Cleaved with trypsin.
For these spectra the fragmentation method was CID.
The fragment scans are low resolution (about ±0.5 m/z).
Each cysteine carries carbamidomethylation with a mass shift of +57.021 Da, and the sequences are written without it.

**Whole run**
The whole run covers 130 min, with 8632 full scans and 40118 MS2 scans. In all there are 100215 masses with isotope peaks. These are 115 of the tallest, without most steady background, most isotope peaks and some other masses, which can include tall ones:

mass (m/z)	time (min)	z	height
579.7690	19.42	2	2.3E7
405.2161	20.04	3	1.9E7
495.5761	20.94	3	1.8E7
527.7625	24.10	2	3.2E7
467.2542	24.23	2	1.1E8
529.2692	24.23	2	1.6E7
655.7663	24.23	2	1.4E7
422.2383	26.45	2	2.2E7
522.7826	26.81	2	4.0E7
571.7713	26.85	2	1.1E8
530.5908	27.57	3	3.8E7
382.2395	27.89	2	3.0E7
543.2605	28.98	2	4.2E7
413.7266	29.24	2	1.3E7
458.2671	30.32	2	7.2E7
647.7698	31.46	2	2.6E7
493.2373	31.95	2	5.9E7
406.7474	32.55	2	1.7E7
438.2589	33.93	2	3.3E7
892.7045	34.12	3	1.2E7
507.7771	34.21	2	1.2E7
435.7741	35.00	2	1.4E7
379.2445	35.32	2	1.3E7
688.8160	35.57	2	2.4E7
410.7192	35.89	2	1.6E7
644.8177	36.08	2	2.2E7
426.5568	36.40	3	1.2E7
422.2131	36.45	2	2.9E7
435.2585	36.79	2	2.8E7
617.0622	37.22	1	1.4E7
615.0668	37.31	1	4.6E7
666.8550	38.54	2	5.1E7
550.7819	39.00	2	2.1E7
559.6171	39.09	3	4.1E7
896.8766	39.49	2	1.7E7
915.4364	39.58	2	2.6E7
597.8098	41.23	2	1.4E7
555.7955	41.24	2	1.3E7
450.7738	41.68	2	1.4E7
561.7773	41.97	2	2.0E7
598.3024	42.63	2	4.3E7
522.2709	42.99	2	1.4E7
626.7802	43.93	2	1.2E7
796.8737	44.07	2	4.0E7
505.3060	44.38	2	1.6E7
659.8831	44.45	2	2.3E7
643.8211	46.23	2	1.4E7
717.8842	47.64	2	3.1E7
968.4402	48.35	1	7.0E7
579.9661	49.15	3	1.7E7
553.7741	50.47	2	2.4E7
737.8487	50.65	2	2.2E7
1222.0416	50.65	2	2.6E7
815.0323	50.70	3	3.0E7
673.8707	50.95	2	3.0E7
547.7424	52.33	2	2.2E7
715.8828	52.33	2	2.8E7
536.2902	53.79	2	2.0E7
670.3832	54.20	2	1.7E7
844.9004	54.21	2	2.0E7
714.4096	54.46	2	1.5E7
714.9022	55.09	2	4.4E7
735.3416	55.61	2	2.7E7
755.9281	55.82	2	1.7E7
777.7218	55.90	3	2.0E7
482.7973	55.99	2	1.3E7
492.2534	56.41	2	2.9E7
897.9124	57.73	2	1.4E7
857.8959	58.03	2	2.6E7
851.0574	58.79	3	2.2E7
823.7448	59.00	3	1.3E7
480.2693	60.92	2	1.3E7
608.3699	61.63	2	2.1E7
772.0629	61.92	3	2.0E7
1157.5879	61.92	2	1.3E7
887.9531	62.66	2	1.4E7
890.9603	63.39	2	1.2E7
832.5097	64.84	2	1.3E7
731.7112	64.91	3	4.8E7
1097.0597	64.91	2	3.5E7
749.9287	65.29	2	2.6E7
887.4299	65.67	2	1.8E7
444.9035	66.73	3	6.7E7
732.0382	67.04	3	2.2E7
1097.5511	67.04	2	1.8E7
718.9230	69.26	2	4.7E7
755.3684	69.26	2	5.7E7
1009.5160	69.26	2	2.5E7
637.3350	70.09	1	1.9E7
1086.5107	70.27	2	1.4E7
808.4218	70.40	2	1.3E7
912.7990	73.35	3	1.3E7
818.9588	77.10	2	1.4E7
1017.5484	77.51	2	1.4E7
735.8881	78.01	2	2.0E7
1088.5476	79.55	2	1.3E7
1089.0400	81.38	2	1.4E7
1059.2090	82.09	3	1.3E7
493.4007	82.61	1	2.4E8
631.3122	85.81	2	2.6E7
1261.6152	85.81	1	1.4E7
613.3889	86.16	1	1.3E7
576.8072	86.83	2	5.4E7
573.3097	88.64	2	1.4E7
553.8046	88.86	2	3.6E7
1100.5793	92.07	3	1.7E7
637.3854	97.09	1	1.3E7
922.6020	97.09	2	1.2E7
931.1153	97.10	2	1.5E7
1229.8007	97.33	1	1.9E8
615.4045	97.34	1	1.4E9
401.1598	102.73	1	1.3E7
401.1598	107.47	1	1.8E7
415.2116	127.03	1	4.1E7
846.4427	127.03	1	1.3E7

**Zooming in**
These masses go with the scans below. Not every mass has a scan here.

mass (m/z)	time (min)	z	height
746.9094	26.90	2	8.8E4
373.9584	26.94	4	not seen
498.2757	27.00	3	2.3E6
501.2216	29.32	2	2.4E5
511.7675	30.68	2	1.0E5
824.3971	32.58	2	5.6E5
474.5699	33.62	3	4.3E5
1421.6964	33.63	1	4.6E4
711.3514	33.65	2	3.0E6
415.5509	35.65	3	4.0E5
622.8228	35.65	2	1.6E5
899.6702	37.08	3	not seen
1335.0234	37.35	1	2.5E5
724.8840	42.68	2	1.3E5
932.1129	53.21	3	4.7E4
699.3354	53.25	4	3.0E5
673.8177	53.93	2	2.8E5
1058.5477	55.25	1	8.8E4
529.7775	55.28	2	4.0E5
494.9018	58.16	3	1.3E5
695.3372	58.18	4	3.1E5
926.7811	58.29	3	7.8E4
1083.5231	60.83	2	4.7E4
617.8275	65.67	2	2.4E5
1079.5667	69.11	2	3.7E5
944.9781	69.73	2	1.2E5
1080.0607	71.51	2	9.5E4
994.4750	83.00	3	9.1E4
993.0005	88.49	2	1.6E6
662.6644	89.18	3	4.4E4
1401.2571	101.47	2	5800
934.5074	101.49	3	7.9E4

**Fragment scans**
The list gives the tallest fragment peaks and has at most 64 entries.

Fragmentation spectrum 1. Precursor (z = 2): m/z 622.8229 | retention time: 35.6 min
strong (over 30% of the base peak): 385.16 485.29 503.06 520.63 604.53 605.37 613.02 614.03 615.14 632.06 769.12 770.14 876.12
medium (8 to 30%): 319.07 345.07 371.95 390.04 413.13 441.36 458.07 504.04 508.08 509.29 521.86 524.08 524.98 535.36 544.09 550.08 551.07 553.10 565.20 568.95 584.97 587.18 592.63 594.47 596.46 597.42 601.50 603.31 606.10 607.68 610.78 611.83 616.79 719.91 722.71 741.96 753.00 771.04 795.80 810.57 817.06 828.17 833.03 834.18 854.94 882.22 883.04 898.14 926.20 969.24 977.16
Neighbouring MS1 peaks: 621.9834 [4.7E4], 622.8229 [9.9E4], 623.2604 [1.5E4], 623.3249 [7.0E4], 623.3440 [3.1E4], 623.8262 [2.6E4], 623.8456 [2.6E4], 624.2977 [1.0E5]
Interpretation: GFASIHEIASGR [very strong]
Identified fragments: 769.12 y(7), 503.06 y(5), 632.06 y(6), 520.63 y(10)^2+, 613.02 b(6), 770.14 y(7) M+1, 385.16 y(7)^2+, 485.29 y(9)^2+, 390.04 y(4), 926.20 b(9), 969.24 y(9), 504.04 y(5) M+1, 319.07 y(3), 458.07 b(5)-H2O, 882.22 y(8)

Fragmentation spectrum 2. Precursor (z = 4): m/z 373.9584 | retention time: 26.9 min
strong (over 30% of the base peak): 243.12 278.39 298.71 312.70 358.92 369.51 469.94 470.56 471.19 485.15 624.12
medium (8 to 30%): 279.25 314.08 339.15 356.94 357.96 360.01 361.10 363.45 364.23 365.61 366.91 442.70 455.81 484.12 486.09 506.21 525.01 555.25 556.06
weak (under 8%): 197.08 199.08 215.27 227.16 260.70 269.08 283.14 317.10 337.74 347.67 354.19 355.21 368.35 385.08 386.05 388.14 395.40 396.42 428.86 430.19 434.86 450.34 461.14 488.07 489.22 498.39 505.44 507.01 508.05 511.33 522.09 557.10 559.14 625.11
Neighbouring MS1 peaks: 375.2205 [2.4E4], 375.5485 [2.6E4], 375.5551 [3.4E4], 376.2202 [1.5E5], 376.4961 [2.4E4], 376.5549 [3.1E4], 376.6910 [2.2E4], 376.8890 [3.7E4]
Interpretation: RVEVAPVSEEIHK [weak]
Identified fragments: 469.94 y(8)^2+, 278.39 b(5)^2+, 369.51 p-H2O^4+, 484.12 b(4) or b(9)^2+, 555.25 b(5), 385.08 b(3)

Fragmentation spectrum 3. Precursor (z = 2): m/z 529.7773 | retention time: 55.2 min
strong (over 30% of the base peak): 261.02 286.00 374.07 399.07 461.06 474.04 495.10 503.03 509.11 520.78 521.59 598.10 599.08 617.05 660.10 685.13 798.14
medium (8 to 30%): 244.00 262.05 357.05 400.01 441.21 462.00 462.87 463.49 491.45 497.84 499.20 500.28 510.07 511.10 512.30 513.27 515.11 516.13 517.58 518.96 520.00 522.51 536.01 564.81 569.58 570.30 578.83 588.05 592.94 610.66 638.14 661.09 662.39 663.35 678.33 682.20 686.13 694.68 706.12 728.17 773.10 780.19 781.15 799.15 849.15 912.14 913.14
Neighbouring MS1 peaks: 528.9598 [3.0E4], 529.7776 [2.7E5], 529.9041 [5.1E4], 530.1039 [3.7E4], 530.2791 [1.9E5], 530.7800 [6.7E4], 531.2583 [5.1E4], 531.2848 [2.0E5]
Interpretation: DGLLQASLNQ [very strong]
Identified fragments: 598.10 b(6), 461.06 y(4), 399.07 b(4), 261.02 y(2), 520.78 p-H2O^2+, 660.10 y(6), 798.14 b(8), 599.08 b(6) M+1, 286.00 b(3), 374.07 y(3), 685.13 b(7), 509.11 b(5)-H2O, 515.11 y(5)-NH3, 462.00 y(4) M+1, 661.09 y(6) M+1, 912.14 b(9), 780.19 b(8)-H2O, 400.01 b(4) M+1, 799.15 b(8) M+1, 913.14 b(9) M+1, 357.05 y(3)-NH3, 781.15 b(8)-H2O M+1, 773.10 y(7), 516.13 y(5)-NH3 M+1, 686.13 b(7) M+1

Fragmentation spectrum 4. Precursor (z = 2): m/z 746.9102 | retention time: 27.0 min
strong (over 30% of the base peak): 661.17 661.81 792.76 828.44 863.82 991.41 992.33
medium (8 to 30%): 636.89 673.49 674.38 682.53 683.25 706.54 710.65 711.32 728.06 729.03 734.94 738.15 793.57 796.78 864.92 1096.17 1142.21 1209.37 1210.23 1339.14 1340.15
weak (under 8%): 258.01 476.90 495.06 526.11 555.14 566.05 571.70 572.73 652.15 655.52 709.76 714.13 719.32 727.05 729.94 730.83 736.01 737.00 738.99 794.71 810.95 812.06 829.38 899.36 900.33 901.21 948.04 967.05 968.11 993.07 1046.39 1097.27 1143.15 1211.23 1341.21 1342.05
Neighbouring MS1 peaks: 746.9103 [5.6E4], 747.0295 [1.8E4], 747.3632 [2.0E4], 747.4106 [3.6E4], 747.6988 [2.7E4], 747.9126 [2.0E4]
Interpretation: RVEVAPVSEEIHK [strong]
Identified fragments: 738.15 p-H2O^2+, 655.52 y(5), 526.11 y(4)

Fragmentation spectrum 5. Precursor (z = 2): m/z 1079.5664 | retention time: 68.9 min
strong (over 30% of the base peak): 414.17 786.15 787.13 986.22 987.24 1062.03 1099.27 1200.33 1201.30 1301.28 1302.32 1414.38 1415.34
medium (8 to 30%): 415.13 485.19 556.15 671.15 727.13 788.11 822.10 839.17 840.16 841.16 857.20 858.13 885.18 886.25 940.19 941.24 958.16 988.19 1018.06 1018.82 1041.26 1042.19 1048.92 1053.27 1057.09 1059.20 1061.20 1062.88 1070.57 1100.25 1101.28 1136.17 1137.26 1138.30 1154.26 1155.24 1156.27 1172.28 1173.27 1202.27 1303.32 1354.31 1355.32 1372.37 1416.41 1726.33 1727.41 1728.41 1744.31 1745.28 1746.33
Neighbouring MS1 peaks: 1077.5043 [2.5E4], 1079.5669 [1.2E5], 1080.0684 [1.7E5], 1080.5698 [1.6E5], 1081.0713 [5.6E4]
Interpretation: VDTNSNLLTTITVDDAAPGLK [very strong]
Identified fragments: 986.22 y(10), 987.24 y(10) M+1, 786.15 y(8), 414.17 y(4), 1301.28 y(13), 1302.32 y(13) M+1, 1414.38 y(14), 1099.27 y(11), 1200.33 y(12), 1201.30 y(12) M+1, 787.13 y(8) M+1, 1415.34 y(14) M+1, 885.18 y(9), 1155.24 b(11)-NH3, 1154.26 b(11)-H2O, 1100.25 y(11) M+1, 840.16 b(8)-NH3, 857.20 b(8), 415.13 y(4) M+1, 1172.28 b(11), 1041.26 b(10)-H2O, 1059.20 b(10), 886.25 y(9) M+1, 940.19 b(9)-H2O, 485.19 y(5), 1354.31 b(13)-H2O, 727.13 b(7)-NH3, 841.16 b(8)-NH3 M+1, 1372.37 b(13), 1156.27 b(11)-NH3 M+1, 1355.32 b(13)-H2O M+1, 1070.57 p-H2O^2+, 671.15 y(7), 839.17 b(8)-H2O, 958.16 b(9), 556.15 y(6)

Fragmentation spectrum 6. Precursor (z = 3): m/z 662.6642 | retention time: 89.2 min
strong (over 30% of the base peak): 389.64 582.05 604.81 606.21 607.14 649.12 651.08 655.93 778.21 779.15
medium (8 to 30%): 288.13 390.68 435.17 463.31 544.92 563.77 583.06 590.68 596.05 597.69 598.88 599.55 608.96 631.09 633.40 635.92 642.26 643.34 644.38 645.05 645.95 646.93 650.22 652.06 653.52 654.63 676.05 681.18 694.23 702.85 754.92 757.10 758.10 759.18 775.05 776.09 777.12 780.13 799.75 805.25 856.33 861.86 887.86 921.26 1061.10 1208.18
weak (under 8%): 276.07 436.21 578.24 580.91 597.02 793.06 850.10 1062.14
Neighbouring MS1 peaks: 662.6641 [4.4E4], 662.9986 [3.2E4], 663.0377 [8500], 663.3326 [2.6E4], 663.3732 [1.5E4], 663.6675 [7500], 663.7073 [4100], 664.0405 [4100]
Interpretation: EGNFDIVGN[Deamidated]NFPVFFIR [strong]
Identified fragments: 606.21 y(10)^2+, 604.81 b(11)^2+, 778.21 y(6), 389.64 y(6)^2+, 582.05 y(4), 655.93 y(11)^2+, 775.05 b(7), 583.06 y(4) M+1, 1208.18 b(11), 653.52 b(12)^2+, 676.05 b(6), 758.10 b(7)-NH3, 702.85 b(13)^2+, 757.10 b(7)-H2O, 435.17 y(3), 544.92 b(5)-H2O, 681.18 y(5), 578.24 y(9)^2+, 850.10 b(15)^2+

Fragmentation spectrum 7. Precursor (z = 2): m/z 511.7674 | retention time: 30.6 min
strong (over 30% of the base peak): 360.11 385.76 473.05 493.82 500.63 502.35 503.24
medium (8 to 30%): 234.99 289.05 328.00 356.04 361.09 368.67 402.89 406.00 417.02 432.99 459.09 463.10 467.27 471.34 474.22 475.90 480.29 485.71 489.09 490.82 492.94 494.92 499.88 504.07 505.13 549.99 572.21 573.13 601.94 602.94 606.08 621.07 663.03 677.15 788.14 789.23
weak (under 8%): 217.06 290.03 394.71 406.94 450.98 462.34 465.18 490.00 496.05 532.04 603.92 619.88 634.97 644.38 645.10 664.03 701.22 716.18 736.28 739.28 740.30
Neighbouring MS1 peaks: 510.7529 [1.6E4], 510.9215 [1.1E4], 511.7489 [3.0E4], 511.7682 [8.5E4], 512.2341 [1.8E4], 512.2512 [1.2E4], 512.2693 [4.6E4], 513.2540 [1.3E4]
Interpretation: FSSEVIANR [very strong]
Identified fragments: 502.35 p-H2O^2+, 473.05 y(4), 360.11 y(3), 788.14 y(7), 572.21 y(5), 549.99 b(5), 663.03 b(6), 289.05 y(2), 234.99 b(2), 474.22 y(4) M+1, 573.13 y(5) M+1, 361.09 y(3) M+1, 432.99 b(4)-H2O, 789.23 y(7) M+1, 701.22 y(6), 664.03 b(6) M+1, 217.06 b(2)-H2O, 716.18 b(7)-H2O, 450.98 b(4), 532.04 b(5)-H2O, 645.10 b(6)-H2O, 394.71 y(7)^2+

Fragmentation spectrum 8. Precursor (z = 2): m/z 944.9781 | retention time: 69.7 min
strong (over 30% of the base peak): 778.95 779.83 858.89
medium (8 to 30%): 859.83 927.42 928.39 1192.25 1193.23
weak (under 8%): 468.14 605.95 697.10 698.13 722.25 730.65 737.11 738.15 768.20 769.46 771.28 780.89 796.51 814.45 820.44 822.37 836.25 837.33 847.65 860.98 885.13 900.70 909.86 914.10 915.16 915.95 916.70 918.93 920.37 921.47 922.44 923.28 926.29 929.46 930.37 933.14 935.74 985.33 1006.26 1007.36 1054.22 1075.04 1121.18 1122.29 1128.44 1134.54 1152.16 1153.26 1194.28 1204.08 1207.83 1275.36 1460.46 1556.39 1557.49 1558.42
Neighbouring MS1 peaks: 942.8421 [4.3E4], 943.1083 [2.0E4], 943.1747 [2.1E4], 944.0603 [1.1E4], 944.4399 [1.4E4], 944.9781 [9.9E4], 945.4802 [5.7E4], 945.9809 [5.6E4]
Interpretation: TACPPGIADGLVSNFEIK [strong]
Identified fragments: 778.95 y(15)^2+, 858.89 y(16)^2+, 1192.25 y(11), 737.11 y(6), 1556.39 y(15), 697.10 b(7), 1557.49 y(15) M+1, 836.25 y(7), 1152.16 b(12), 1121.18 y(10), 698.13 b(7) M+1, 1006.26 y(9), 1153.26 b(12) M+1, 738.15 y(6) M+1, 837.33 y(7) M+1, 935.74 p-H2O^2+, 1122.29 y(10) M+1, 768.20 b(8)

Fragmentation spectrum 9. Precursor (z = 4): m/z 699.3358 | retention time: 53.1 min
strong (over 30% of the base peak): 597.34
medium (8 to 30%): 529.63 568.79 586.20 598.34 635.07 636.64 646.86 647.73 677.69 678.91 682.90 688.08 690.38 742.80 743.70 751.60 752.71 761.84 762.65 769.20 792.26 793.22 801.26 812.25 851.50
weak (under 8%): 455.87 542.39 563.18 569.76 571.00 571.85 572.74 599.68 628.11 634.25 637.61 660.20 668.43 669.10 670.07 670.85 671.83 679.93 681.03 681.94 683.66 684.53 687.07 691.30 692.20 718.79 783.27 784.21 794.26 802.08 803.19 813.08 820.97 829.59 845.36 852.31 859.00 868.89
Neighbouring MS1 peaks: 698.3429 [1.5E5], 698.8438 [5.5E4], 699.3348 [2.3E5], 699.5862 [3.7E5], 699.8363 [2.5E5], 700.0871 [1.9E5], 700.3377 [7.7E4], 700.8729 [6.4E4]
Interpretation: LESGHEEEM[Oxidation]LTETVGPEHIAEVVSR [very strong]
Identified fragments: 597.34 y(11)^2+, 761.84 y(14)^2+, 646.86 y(12)^2+, 812.25 b(22)^3+ or y(15)^2+, 801.26 b(14)^2+

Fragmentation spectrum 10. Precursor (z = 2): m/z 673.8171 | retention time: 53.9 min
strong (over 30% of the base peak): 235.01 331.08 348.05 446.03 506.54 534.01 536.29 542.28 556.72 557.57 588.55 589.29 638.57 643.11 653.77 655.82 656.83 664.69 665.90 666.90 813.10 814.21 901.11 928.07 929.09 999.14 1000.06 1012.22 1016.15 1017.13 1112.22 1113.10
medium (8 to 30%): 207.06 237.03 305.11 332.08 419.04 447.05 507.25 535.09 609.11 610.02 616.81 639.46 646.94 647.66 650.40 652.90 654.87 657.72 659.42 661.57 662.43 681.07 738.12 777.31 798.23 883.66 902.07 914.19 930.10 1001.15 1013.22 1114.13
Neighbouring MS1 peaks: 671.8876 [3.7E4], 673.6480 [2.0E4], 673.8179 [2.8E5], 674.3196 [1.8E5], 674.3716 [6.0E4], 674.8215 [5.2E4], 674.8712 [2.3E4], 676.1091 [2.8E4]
Interpretation: AYLADFGYDPSK [very strong]
Identified fragments: 556.72 y(10)^2+, 664.69 p-H2O^2+, 999.14 y(9), 928.07 y(8), 813.10 y(7), 331.08 y(3), 446.03 y(4), 1112.22 y(10), 929.09 y(8) M+1, 1113.10 y(10) M+1, 348.05 b(3), 235.01 b(2), 534.01 b(5), 1016.15 b(9), 901.11 b(8), 814.21 y(7) M+1, 609.11 y(5), 419.04 b(4), 681.07 b(6), 447.05 y(4) M+1, 902.07 b(8) M+1, 738.12 b(7), 535.09 b(5) M+1

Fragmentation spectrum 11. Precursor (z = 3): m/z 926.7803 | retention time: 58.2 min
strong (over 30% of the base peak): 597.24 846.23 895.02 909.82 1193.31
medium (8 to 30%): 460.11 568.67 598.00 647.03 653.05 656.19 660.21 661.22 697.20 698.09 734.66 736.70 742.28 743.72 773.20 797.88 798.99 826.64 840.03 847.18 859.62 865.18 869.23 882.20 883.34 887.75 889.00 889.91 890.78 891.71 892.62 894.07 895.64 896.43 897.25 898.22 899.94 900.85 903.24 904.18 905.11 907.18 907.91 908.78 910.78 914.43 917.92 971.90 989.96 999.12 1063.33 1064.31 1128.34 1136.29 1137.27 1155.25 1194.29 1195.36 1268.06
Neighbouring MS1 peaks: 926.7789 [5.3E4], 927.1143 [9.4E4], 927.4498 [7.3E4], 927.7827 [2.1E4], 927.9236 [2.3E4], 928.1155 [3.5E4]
Interpretation: LESGHEEEMLTETVGPEHIAEVVSR [very strong]
Identified fragments: 846.23 y(23)^3+, 1193.31 y(11), 597.24 y(11)^2+, 660.21 y(6), 1136.29 y(10), 1194.29 y(11) M+1, 1063.33 y(19)^2+, 743.72 b(13)^2+, 661.22 y(6) M+1, 460.11 y(4), 1155.25 b(10), 773.20 y(7), 999.12 y(18)^2+, 697.20 y(13)^2+, 653.05 b(6)

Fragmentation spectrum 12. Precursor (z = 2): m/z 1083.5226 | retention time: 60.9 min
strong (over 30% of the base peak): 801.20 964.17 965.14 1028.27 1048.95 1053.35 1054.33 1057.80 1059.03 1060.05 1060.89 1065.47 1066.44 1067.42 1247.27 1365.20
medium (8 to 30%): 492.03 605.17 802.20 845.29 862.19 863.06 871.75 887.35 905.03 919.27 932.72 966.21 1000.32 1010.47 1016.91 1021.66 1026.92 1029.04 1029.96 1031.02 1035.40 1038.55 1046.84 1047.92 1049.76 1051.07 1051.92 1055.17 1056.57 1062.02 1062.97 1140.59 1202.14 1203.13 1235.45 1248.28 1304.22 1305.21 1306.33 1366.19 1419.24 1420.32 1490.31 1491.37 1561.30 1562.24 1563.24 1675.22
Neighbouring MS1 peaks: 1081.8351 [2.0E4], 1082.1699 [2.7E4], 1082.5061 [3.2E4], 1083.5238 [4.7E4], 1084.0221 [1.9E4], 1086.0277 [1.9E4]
Interpretation: DGYAVVAADGPGEYPVITESR [very strong]
Identified fragments: 801.20 y(7), 964.17 y(8), 965.14 y(8) M+1, 1247.27 y(11), 1365.20 b(14), 605.17 y(5) or b(6), 1202.14 b(13), 492.03 y(4), 802.20 y(7) M+1, 1304.22 y(12), 919.27 b(10), 862.19 b(9), 1490.31 y(14), 1248.28 y(11) M+1, 1561.30 b(16) or y(15), 1491.37 y(14) M+1, 1203.13 b(13) M+1, 1366.19 b(14) M+1, 1419.24 y(13)

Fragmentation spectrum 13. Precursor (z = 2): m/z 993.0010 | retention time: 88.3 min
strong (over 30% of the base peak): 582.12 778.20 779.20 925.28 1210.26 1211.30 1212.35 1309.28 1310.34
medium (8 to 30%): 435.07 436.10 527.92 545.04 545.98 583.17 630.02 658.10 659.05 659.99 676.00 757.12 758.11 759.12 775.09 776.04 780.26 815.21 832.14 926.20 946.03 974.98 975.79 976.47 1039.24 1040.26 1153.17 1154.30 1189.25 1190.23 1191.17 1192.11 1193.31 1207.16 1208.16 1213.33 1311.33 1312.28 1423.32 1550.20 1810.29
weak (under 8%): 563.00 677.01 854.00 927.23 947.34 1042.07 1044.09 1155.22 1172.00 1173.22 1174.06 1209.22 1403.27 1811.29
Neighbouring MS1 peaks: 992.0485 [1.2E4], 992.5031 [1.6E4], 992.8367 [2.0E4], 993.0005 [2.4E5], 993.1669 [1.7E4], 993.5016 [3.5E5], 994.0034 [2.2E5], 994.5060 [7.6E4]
Against scan 6, the neutral mass is about 0.98 Da lighter. The peaks in common include scan 6's b(6), b(7), y(3), y(4) and y(6).
Interpretation: EGNFDIVGNNFPVFFIR [strong] or EGNFDLVGNNFPVFFIR [very weak]
Leucine and isoleucine cannot be told apart here.
Identified fragments for the first candidate: 778.20 y(6), 1210.26 y(10), 1211.30 y(10) M+1, 1309.28 y(11), 925.28 y(7), 582.12 y(4), 758.11 b(7)-NH3, 1190.23 b(11)-NH3, 545.04 b(5)-H2O, 435.07 y(3), 1189.25 b(11)-H2O, 1191.17 b(11)-NH3 M+1, 775.09 b(7), 658.10 b(6)-H2O, 1207.16 b(11), 926.20 y(7) M+1, 757.12 b(7)-H2O, 1208.16 b(11) M+1, 1039.24 y(8), 759.12 b(7)-NH3 M+1, 776.04 b(7) M+1, 436.10 y(3) M+1, 676.00 b(6), 832.14 b(8), 815.21 b(8)-NH3, 1403.27 b(13), 563.00 b(5)

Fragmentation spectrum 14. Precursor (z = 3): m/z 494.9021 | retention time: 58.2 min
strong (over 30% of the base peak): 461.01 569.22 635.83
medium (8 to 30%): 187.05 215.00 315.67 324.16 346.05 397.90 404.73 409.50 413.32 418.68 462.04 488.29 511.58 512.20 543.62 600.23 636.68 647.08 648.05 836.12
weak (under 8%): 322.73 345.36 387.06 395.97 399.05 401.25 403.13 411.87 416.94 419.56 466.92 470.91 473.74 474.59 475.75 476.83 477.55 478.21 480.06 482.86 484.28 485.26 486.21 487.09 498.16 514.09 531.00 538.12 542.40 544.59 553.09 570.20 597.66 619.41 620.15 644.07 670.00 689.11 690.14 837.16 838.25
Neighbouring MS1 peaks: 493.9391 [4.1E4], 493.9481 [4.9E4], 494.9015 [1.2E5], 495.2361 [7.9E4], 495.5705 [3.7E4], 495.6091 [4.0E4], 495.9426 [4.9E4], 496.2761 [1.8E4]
Interpretation: no reliable match

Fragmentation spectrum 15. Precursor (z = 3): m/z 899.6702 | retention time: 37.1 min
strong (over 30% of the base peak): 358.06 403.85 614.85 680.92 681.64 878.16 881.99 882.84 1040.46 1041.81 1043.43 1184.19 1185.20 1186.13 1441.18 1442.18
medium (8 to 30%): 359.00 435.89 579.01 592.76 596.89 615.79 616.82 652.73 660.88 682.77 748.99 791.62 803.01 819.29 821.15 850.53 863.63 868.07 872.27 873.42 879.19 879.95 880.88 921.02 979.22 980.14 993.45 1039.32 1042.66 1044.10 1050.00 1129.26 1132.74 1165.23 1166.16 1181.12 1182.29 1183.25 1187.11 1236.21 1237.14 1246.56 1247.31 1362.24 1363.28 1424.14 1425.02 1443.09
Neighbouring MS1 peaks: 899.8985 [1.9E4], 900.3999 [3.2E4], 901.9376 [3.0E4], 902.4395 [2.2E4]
Interpretation: unassigned

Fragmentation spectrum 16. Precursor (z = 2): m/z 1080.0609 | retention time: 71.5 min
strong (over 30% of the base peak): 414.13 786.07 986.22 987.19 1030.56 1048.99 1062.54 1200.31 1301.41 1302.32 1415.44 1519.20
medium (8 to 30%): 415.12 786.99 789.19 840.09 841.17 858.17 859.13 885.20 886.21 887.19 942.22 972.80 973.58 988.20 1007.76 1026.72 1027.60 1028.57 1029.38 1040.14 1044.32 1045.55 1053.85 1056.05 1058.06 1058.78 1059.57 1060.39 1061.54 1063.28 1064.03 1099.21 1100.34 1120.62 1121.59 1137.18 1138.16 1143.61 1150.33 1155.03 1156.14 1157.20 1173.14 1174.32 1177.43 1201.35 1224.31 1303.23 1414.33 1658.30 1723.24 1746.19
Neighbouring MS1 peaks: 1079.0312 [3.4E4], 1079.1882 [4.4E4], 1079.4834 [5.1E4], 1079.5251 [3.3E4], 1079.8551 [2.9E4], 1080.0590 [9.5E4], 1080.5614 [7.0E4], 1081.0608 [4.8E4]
Compared with scan 5, the neutral mass is about 0.99 Da heavier. Recurring here: scan 5's y(4), y(8), y(9), y(10), y(11), y(12) and y(13).
Interpretation: VDTNSN[Deamidated]LLTTITVDDAAPGLK [weak] or VDTN[Deamidated]SNLLTTITVDDAAPGLK [weak]
Too few site-determining ions to place the modification firmly.
Identified fragments for the first candidate: 986.22 y(10), 987.19 y(10) M+1, 1301.41 y(13), 786.07 y(8), 1302.32 y(13) M+1, 414.13 y(4), 1030.56 y(20)^2+, 1200.31 y(12), 1099.21 y(11), 972.80 y(19)^2+, 858.17 b(8), 1201.35 y(12) M+1, 786.99 y(8) M+1, 885.20 y(9), 841.17 b(8)-NH3, 840.09 b(8)-H2O, 859.13 b(8) M+1, 415.12 y(4) M+1, 886.21 y(9) M+1, 942.22 b(9)-NH3

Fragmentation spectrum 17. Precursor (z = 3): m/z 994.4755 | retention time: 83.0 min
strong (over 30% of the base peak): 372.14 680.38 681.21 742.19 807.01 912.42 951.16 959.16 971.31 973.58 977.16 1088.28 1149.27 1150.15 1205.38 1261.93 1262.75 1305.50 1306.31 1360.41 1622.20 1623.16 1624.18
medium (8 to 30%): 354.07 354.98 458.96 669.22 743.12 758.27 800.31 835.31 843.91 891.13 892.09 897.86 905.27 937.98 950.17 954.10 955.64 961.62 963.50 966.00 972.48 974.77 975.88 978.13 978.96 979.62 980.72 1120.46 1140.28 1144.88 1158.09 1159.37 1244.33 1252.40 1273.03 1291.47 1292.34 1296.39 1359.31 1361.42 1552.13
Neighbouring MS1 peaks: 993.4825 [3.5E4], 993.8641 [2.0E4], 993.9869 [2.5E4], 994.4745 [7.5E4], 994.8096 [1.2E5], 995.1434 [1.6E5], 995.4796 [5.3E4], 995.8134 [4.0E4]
Interpretation: TAGGPFYITSYDYDAPIDEYGLLSQPK [strong]
Identified fragments: 1305.50 b(24)^2+, 680.38 y(12)^2+, 1205.38 b(22)^2+, 1262.75 y(11), 1149.27 y(10) or b(21)^2+, 1261.93 b(23)^2+, 372.14 y(3), 742.19 y(7), 1360.41 b(25)-H2O^2+, 1088.28 y(19)^2+, 912.42 y(16)^2+, 807.01 b(8), 458.96 y(4), 905.27 y(8), 354.98 y(3)-NH3, 1120.46 b(20)^2+, 1296.39 b(24)-H2O^2+, 354.07 y(3)-H2O, 743.12 y(7) M+1, 1144.88 y(20)^2+

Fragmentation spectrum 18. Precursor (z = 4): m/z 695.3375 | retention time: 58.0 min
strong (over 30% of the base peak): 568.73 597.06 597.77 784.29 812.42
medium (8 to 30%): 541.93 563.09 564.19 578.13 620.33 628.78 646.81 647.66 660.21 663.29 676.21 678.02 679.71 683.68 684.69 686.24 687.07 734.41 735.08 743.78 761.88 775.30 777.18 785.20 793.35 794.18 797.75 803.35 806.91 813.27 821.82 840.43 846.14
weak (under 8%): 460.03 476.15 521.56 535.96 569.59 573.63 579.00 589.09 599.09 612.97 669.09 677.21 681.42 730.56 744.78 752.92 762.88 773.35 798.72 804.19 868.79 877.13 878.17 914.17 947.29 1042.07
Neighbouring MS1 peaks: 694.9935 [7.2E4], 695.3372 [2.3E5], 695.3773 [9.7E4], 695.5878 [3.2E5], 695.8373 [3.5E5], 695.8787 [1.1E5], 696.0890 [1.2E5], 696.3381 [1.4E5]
The same neutral mass as scan 11, at another charge and at about the same time. Shared peaks include that scan's b(13)^2+, y(6) and y(7).
Interpretation: LESGHEEEMLTETVGPEHIAEVVSR [very strong]
Identified fragments: 597.77 y(11)^2+, 568.73 y(10)^2+, 784.29 b(14)-H2O^2+, 812.42 y(15)^2+, 646.81 y(12)^2+, 761.88 y(14)^2+, 743.78 b(13)^2+, 793.35 b(14)^2+, 821.82 b(15)^2+, 628.78 b(11)^2+, 660.21 y(6), 806.91 b(22)^3+, 773.35 y(7)

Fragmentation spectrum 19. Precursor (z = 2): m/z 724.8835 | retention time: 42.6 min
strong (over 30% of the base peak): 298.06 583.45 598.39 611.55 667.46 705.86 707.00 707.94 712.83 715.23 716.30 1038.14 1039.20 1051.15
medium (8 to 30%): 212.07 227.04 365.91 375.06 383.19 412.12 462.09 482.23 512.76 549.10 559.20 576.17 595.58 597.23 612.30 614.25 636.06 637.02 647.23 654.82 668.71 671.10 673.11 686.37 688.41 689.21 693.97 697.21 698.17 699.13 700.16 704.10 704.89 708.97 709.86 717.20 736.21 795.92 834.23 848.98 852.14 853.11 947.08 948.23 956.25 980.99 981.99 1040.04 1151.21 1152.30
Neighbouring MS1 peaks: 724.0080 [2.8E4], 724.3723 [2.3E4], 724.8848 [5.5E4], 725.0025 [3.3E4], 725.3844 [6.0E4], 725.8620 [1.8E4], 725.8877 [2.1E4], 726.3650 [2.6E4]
Interpretation: ILAIGEESSSSSLR [very strong]
Identified fragments: 1038.14 y(10), 611.55 y(12)^2+, 1039.20 y(10) M+1, 298.06 b(3), 636.06 y(6), 549.10 y(5), 462.09 y(4), 852.14 y(8), 227.04 b(2), 375.06 y(3), 1151.21 y(11), 576.17 y(11)^2+, 597.23 b(6), 853.11 y(8) M+1, 637.02 y(6) M+1

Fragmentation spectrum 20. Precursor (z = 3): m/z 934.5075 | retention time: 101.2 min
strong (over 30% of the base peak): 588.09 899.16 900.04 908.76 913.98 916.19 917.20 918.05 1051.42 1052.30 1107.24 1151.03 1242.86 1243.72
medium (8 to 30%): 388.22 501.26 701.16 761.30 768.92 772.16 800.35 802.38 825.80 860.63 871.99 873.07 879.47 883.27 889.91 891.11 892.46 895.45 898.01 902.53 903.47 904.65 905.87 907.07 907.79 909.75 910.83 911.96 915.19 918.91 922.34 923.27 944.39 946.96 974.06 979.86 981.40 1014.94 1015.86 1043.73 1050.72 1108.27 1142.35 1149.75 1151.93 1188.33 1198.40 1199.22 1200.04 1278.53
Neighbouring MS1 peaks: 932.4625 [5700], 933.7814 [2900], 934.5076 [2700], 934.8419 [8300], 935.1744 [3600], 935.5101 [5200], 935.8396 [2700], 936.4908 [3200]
Interpretation: YGIAVGNTPGVLTETTAELAAALSLAAAR [strong]
Identified fragments: 1243.72 b(13), 1151.03 b(24)^2+, 588.09 y(6), 1051.42 b(22)^2+, 1015.86 b(21)^2+, 501.26 y(5), 1149.75 y(24)^2+, 944.39 b(19)^2+, 388.22 y(4)

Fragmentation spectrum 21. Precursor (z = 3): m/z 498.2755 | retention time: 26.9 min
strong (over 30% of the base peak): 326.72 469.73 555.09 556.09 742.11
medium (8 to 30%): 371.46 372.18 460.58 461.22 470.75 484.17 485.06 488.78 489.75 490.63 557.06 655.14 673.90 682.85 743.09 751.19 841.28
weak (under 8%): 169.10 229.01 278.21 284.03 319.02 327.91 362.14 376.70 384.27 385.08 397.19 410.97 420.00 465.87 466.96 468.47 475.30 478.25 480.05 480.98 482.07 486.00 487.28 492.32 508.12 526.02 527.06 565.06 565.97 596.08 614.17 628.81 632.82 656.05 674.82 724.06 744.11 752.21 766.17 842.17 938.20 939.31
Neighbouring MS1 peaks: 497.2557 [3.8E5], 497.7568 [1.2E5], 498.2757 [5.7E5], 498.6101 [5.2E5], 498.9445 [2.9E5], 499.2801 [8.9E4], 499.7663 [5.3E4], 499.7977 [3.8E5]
Interpretation: RVEVAPVSEEIHK [very strong]
Identified fragments: 555.09 b(5), 469.73 y(8)^2+, 742.11 y(6), 556.09 b(5) M+1, 326.72 b(6)^2+, 673.90 b(12)^2+, 484.17 b(4) or b(9)^2+, 371.46 y(6)^2+, 743.09 y(6) M+1, 655.14 y(5), 460.58 y(8)-H2O^2+, 751.19 b(7), 841.28 y(7), 938.20 y(8), 526.02 y(4), 385.08 b(3), 752.21 b(7) M+1, 284.03 y(2), 842.17 y(7) M+1, 397.19 y(3), 508.12 y(4)-H2O, 656.05 y(5) M+1, 939.31 y(8) M+1

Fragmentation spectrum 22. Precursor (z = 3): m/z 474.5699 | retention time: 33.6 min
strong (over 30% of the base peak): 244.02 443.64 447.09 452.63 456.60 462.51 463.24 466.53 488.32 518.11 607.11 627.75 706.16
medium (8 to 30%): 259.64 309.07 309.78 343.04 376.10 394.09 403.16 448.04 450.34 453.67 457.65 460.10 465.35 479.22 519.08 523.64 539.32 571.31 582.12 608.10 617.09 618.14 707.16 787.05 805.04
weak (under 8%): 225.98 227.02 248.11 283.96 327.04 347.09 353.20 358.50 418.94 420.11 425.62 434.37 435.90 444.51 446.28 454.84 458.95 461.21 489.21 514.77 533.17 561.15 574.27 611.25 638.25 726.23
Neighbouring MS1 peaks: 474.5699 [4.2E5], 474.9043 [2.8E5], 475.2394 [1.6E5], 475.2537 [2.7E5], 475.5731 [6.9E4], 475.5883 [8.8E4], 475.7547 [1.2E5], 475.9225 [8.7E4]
Interpretation: EAGTTMDVVAAQTK [very strong]
Identified fragments: 518.11 y(5), 452.63 b(9)^2+, 706.16 b(7), 443.64 b(9)-H2O^2+, 488.32 b(10)^2+, 447.09 y(4), 309.07 y(6)^2+, 617.09 y(6), 707.16 b(7) M+1, 403.16 b(8)^2+, 519.08 y(5) M+1, 460.10 b(5), 448.04 y(4) M+1, 479.22 b(10)-H2O^2+, 394.09 b(8)-H2O^2+, 376.10 y(3), 259.64 y(5)^2+, 618.14 y(6) M+1, 611.25 y(12)^2+, 358.50 y(7)^2+, 461.21 b(5) M+1, 248.11 y(2)

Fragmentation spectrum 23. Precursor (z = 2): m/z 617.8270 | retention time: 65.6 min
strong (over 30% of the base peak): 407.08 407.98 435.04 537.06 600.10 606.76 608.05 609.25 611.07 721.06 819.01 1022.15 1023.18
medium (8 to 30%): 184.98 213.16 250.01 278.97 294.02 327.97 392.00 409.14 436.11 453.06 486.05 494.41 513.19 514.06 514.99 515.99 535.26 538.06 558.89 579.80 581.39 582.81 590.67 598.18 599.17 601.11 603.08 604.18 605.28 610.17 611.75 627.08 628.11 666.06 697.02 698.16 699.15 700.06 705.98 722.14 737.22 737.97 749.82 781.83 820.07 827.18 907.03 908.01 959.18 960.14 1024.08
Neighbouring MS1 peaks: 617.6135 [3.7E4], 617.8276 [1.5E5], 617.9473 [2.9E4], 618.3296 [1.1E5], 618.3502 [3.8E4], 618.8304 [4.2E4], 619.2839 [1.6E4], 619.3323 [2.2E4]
Interpretation: IVDWLAENFK [very strong]
Identified fragments: 1022.15 y(8), 608.05 y(5), 1023.18 y(8) M+1, 537.06 y(4), 721.06 y(6), 627.08 b(5), 514.06 b(4), 698.16 b(6), 722.14 y(6) M+1, 294.02 y(2), 184.98 a(2), 327.97 b(3), 486.05 a(4), 599.17 a(5), 827.18 b(7)

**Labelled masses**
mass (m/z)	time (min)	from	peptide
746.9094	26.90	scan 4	RVEVAPVSEEIHK
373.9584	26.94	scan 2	RVEVAPVSEEIHK (uncertain)
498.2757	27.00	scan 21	RVEVAPVSEEIHK
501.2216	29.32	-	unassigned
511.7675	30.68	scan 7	FSSEVIANR
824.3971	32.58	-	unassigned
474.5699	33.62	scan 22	EAGTTMDVVAAQTK
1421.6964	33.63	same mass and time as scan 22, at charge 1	EAGTTMDVVAAQTK
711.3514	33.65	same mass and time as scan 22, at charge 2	EAGTTMDVVAAQTK
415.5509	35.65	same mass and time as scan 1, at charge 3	GFASIHEIASGR
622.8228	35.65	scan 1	GFASIHEIASGR
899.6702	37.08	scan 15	unassigned
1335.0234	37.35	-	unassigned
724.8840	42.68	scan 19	ILAIGEESSSSSLR
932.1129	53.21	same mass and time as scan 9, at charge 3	LESGHEEEM[Oxidation]LTETVGPEHIAEVVSR
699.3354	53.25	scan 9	LESGHEEEM[Oxidation]LTETVGPEHIAEVVSR
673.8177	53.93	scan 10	AYLADFGYDPSK
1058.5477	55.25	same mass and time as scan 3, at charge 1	DGLLQASLNQ
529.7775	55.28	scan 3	DGLLQASLNQ
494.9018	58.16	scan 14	unassigned
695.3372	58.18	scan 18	LESGHEEEMLTETVGPEHIAEVVSR
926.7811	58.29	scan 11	LESGHEEEMLTETVGPEHIAEVVSR
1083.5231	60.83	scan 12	DGYAVVAADGPGEYPVITESR
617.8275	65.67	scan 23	IVDWLAENFK
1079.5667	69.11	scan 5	VDTNSNLLTTITVDDAAPGLK
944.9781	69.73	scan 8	TACPPGIADGLVSNFEIK
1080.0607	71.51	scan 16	VDTNSN[Deamidated]LLTTITVDDAAPGLK (site uncertain)
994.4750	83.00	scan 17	TAGGPFYITSYDYDAPIDEYGLLSQPK
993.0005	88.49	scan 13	EGNFDIVGNNFPVFFIR
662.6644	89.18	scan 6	EGNFDIVGN[Deamidated]NFPVFFIR
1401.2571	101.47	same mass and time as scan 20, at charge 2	YGIAVGNTPGVLTETTAELAAALSLAAAR
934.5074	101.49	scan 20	YGIAVGNTPGVLTETTAELAAALSLAAAR